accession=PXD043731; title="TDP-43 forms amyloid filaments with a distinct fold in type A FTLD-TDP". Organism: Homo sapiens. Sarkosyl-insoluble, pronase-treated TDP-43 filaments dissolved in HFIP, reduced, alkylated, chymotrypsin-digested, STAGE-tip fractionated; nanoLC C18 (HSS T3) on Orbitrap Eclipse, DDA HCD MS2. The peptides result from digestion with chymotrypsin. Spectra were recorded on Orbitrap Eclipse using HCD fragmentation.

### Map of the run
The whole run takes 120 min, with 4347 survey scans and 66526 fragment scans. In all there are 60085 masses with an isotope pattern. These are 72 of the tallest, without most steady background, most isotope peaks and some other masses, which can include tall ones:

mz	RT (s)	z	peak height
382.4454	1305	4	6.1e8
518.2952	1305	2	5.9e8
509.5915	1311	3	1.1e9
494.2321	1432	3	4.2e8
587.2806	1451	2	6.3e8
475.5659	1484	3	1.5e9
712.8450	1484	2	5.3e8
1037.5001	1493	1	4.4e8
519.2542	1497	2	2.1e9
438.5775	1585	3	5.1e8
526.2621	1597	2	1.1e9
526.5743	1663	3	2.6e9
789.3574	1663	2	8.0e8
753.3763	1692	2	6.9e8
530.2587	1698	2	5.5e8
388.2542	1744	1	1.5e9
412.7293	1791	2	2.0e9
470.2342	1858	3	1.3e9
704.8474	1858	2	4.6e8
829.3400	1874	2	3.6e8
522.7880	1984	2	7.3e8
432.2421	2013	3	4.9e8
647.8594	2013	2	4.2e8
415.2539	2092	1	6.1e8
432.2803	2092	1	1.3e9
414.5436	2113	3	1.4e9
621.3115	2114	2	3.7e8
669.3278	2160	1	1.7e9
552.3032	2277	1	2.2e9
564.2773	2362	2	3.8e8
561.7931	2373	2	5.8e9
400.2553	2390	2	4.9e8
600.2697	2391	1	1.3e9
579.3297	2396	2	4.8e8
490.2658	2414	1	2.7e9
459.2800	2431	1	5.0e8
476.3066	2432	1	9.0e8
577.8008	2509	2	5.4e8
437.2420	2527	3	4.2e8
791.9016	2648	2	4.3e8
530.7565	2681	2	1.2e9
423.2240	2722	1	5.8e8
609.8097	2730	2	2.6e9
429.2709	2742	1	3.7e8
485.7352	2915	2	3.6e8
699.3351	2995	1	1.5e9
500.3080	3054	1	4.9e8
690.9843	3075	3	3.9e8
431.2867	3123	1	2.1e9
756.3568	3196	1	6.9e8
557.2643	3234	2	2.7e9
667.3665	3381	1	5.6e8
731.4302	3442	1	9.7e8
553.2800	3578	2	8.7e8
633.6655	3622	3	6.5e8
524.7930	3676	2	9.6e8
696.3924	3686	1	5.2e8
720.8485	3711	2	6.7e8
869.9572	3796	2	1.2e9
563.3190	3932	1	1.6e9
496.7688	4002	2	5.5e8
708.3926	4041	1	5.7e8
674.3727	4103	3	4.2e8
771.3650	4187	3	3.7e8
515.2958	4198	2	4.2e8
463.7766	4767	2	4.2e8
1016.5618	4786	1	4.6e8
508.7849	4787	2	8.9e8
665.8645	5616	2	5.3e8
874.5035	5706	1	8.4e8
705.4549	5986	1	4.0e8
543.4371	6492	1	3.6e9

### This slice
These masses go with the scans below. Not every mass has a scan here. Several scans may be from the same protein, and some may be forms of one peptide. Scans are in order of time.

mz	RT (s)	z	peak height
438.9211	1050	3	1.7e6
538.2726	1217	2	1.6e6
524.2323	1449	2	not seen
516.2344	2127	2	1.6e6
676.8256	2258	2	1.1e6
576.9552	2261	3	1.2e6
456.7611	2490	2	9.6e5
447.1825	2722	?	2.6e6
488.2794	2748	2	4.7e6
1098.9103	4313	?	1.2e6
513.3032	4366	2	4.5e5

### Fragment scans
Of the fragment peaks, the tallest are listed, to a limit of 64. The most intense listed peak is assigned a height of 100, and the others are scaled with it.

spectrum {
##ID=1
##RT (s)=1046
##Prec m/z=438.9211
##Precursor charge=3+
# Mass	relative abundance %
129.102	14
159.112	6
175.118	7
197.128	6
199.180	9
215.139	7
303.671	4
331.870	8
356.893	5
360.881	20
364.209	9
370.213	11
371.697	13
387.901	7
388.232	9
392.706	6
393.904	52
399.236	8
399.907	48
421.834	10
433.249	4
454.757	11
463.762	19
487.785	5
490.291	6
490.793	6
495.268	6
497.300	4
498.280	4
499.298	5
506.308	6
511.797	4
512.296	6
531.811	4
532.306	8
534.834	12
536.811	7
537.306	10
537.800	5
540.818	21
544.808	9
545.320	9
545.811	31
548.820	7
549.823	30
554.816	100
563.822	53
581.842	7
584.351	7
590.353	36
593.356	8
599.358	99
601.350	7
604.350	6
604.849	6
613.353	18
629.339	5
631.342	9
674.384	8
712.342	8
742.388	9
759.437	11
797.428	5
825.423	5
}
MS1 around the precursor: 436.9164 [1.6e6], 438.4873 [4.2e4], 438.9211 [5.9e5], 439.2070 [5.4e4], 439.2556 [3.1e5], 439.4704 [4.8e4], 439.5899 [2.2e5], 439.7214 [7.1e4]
Annotation: 674.384 = y6, 536.811 = y9++ +RNK, 593.356 = y10++ +L, 399.236 = b3 +ELR, 463.762 = b7++, 563.822 = b9++ +IS, 613.353 = b10++ +V, 584.351 = y10-H2O++, 495.268 = b4-H2O, 454.757 = b7-H2O++, 511.797 = b8-NH3++, 554.816 = b9-H2O++, 604.350 = b10-H2O++, 604.849 = b10-NH3++, 215.139 = a2, 433.249 = p-NH3+++
First choice: ELRNKERISVA
Probability correct: 99%

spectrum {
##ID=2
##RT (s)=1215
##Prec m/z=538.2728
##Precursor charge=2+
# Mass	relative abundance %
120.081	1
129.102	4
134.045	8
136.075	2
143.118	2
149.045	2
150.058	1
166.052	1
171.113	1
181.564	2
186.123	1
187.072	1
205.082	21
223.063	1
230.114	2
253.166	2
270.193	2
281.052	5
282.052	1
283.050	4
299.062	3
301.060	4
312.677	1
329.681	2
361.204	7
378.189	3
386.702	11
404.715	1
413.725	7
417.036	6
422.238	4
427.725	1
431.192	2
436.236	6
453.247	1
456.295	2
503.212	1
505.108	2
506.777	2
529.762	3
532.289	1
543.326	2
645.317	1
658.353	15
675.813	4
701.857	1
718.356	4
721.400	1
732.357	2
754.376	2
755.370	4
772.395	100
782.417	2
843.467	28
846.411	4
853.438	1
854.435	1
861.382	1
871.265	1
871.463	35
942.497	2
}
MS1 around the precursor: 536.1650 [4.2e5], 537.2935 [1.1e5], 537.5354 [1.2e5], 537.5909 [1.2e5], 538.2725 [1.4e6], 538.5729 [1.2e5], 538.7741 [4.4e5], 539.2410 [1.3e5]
Annotation: 134.045 = y1 +D, 205.082 = y2 +A, 270.193 = b2 +IR, 456.295 = b4 +VS, 543.326 = b5 +S, 658.353 = b6 +D, 329.681 = b6++, 772.395 = b7 +N, 386.702 = b7++, 871.463 = b8 +V, 436.236 = b8++, 942.497 = b9 +A, 187.072 = y2-H2O, 253.166 = b2-NH3, 755.370 = b7-NH3, 378.189 = b7-NH3++, 854.435 = b8-NH3, 427.725 = b8-NH3++, 843.467 = a8, 529.762 = p-NH3++, 143.118 = internal VA-CO, 171.113 = internal VA
First choice: IRVSSDNVAD
Probability correct: 99%

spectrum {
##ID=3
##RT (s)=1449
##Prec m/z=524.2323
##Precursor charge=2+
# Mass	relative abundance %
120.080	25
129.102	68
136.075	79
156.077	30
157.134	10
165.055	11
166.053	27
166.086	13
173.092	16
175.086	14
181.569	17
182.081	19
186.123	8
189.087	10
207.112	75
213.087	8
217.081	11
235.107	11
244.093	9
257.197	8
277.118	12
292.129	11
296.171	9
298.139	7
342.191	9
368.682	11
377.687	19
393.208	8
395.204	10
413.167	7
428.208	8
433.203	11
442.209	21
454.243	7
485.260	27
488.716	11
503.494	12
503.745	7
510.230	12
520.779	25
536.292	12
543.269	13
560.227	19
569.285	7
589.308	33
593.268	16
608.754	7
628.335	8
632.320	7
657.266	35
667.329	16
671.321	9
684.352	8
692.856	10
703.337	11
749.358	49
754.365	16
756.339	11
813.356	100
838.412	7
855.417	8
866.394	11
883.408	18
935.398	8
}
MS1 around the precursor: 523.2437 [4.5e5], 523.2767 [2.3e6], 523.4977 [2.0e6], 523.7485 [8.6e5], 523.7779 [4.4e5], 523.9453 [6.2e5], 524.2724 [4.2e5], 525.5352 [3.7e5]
Annotation: 182.081 = y1 +Y, 395.204 = y3 +RG, 510.230 = y4 +D, 657.266 = y5 +M(ox), 756.339 = y6 +V, 813.356 = y7 +G, 488.716 = y8++ +Y, 235.107 = b2 +AY, 292.129 = b3 +G, 593.268 = y5-CH4SO, 749.358 = y7-CH4SO, 207.112 = a2, 136.075 = immonium Y
First choice: AYGVM(ox)DRGY
Probability correct: 99%

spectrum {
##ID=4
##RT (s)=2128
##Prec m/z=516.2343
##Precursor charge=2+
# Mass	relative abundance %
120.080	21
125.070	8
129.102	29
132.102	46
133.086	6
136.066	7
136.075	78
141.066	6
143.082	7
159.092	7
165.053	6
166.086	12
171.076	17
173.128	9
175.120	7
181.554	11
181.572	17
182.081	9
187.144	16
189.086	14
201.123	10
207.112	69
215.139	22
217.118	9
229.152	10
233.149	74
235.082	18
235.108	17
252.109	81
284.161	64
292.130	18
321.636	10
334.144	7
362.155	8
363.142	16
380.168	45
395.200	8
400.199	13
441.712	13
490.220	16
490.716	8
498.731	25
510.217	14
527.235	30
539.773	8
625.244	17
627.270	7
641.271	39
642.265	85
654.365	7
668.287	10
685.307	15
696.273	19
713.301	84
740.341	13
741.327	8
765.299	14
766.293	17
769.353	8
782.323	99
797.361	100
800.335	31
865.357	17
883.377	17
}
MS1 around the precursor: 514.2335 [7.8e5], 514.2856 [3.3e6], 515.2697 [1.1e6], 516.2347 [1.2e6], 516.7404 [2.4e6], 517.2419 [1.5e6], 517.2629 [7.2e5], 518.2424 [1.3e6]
Compared with scan 3, the neutral mass is about 16.00 Da lighter. Shared peaks include scan 3's b2, b3, y1 and y3. Shifted by that mass: scan 3's y5 to 641.271, y6 to 740.341, y7 to 797.361.
Annotation: 182.081 = y1 +Y, 395.200 = y3 +RG, 641.271 = y5 +MD, 740.341 = y6 +V, 797.361 = y7 +G, 235.108 = b2 +AY, 292.130 = b3 +G, 207.112 = a2, 136.075 = immonium Y
First choice: AYGVMDRGY
Probability correct: 99%

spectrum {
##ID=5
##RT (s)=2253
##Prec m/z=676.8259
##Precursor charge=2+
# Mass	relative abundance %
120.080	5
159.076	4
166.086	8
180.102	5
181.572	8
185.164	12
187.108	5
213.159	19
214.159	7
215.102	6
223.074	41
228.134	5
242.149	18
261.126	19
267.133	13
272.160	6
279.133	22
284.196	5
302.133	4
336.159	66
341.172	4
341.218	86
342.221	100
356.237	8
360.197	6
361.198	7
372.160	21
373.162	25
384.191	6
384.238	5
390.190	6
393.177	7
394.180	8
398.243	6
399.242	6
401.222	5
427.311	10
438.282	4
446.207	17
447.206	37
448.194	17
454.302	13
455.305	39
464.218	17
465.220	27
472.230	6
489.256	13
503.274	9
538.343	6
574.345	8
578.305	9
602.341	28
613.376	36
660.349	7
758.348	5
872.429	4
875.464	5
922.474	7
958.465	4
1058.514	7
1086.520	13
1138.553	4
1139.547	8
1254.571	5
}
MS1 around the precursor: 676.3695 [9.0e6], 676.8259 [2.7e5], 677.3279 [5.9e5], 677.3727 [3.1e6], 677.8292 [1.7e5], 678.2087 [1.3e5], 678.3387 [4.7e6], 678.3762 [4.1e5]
Annotation: 166.086 = y1 +F, 267.133 = y2 +T, 922.474 = y9, 1138.553 = y11 +SE, 215.102 = b2 +VD, 302.133 = b3 +S, 758.348 = b7, 958.465 = b9 +IS, 1086.520 = b11 +GA, 464.218 = y5-H2O, 187.108 = a2, 120.080 = immonium F
First choice: VDSEGNRISGATF
Probability correct: 90%

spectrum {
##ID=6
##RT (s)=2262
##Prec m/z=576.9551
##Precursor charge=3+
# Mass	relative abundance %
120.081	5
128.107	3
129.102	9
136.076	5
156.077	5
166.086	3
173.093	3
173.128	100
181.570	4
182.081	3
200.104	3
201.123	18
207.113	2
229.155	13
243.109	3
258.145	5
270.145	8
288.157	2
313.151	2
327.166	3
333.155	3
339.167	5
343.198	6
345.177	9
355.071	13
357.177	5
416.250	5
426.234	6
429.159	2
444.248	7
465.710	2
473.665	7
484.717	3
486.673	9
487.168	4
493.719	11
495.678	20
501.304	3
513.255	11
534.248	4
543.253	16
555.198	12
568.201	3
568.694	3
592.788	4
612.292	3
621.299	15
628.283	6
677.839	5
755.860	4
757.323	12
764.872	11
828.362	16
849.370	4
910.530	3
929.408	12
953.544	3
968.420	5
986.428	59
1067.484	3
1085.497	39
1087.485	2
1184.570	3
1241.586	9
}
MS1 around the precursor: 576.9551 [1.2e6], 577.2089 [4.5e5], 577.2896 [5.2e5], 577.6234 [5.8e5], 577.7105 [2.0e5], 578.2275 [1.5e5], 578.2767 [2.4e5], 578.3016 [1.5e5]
Annotation: 156.077 = y1 +H, 243.109 = y2 +S, 513.255 = y4 +NR, 628.283 = y5 +D, 757.323 = y6 +E, 828.362 = y7 +A, 929.408 = y8 +T, 986.428 = y9 +G, 493.719 = y9++, 1085.497 = y10 +V, 543.253 = y10++, 1184.570 = y11 +V, 592.788 = y11++, 1241.586 = y12 +G, 621.299 = y12++, 677.839 = y13++ +I, 764.872 = y15++ +SS, 201.123 = b2 +SI, 288.157 = b3 +S, 968.420 = y9-H2O, 484.717 = y9-H2O++, 1067.484 = y10-H2O, 534.248 = y10-H2O++, 612.292 = y12-H2O++, 755.860 = y15-H2O++, 270.145 = b3-H2O, 357.177 = b4-H2O, 173.128 = a2, 173.093 = internal TA, 258.145 = internal SIG, 345.177 = internal SSIG
First choice: SISSIGVVGTAEDNRSH
Probability correct: 99%

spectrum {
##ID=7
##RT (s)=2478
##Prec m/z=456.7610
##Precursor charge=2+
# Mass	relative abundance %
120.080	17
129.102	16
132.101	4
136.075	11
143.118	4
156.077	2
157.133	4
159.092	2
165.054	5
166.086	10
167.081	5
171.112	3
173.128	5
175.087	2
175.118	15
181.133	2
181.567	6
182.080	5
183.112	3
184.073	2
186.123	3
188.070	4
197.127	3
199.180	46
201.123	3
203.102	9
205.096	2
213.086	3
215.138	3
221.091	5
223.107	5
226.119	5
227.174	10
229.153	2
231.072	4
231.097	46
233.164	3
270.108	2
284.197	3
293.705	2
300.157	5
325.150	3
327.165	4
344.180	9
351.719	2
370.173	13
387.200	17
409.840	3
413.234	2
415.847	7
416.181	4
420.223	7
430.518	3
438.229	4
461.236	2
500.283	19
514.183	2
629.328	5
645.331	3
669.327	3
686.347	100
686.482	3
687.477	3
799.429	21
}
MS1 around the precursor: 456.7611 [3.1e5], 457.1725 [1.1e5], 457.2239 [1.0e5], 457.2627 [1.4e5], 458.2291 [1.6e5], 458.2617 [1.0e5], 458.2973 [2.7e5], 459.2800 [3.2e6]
Annotation: 175.118 = y1 +R, 387.200 = y3 +PD, 500.283 = y4 +I, 629.328 = y5 +E, 686.347 = y6 +G, 799.429 = y7 +L, 227.174 = b2 +LL, 284.197 = b3 +G, 413.234 = b4 +E, 370.173 = y3-NH3, 669.327 = y6-NH3, 199.180 = a2, 143.118 = internal LG-CO, 171.112 = internal LG, 213.086 = internal PD, 300.157 = internal LGE
First choice: LLGEIPDR
Probability correct: 95%

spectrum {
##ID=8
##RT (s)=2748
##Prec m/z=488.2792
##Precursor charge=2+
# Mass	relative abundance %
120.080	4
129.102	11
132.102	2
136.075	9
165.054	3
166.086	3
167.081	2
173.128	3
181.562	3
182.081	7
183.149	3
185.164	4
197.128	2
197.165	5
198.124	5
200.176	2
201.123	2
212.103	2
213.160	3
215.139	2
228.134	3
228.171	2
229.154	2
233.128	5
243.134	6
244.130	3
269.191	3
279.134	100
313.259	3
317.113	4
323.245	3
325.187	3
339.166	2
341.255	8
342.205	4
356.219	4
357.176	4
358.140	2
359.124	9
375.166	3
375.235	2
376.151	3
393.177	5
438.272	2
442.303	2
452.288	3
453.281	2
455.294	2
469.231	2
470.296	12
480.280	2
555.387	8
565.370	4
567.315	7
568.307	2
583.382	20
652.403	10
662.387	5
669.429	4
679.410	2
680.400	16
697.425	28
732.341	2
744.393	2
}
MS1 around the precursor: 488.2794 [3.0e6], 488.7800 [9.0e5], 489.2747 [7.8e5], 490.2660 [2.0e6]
Annotation: 182.081 = y1 +Y, 279.134 = y2 +P, 393.177 = y3 +N, 228.171 = b2 +KV, 341.255 = b3 +I, 470.296 = b4 +E, 583.382 = b5 +I, 697.425 = b6 +N, 375.166 = y3-H2O, 376.151 = y3-NH3, 323.245 = b3-H2O, 452.288 = b4-H2O, 565.370 = b5-H2O, 679.410 = b6-H2O, 680.400 = b6-NH3, 200.176 = a2, 313.259 = a3, 442.303 = a4, 555.387 = a5, 669.429 = a6, 185.164 = internal VI-CO, 212.103 = internal NP, 213.160 = internal VI, 215.139 = internal IE-CO, 228.134 = internal IN, 243.134 = internal IE, 325.187 = internal INP, 339.166 = internal EIN-H2O, 342.205 = internal VIE, 356.219 = internal IEI, 357.176 = internal EIN, 136.075 = immonium Y
First choice: KVIEINPY
Probability correct: 99%

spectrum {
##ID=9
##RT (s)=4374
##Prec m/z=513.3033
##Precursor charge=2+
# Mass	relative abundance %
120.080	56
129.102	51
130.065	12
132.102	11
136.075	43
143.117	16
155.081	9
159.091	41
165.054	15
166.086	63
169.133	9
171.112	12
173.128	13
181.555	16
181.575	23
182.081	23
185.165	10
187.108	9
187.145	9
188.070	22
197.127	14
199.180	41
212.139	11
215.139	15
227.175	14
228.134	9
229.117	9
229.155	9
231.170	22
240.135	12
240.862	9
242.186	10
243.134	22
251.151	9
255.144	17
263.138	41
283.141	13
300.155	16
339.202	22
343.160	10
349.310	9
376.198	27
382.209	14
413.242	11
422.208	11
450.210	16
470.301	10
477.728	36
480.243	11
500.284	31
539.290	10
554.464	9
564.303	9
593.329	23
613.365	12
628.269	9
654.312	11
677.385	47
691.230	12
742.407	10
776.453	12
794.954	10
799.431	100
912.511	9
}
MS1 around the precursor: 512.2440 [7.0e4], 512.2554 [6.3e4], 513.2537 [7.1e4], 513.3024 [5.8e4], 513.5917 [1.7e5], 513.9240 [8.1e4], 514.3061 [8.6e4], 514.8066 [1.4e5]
Relative to scan 7, the neutral mass is about 113.08 Da heavier. Recurring here: that scan's b2 and b4. Moved by the same mass: scan 7's y3 to 500.284 (y4 here), y4 to 613.365 (y5 here), y5 to 742.407 (y6 here), y6 to 799.431 (y7 here), y7 to 912.511 (y8 here).
Annotation: 132.102 = y1 +L, 500.284 = y4 +PDR, 613.365 = y5 +I, 742.407 = y6 +E, 799.431 = y7 +G, 912.511 = y8 +L, 227.175 = b2 +LL, 413.242 = b4 +GE, 199.180 = a2
First choice: LLGEIPDRL
Probability correct: 99%

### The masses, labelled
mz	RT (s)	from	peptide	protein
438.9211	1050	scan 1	ELRNKERISVA	PSMB5
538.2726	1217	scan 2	IRVSSDNVAD	PSMB5
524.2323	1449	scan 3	AYGVM(ox)DRGY	PSMB5
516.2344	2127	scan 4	AYGVMDRGY	PSMB5
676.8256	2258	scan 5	VDSEGNRISGATF	PSMB5
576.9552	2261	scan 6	SISSIGVVGTAEDNRSH	DDT (or a close relative)
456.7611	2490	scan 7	LLGEIPDR	PSMD3
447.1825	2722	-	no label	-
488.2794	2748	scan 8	KVIEINPY	PSMB5 (or a close relative)
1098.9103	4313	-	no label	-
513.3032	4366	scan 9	LLGEIPDRL	PSMD3

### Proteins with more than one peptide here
- Scans 1, 2, 3, 4, 5 and 8: 5 peptides of Proteasome subunit beta type-5 (PSMB5, P28074). These scans cover residues 92-99, 126-136, 173-185, 194-202 and 244-253 of its 263 residues. 1 of the peptides could also come from a close relative.
- Scans 7 and 9: 2 peptides of 26S proteasome non-ATPase regulatory subunit 3 (PSMD3, O43242). These scans cover residues 338-346 of its 534 residues.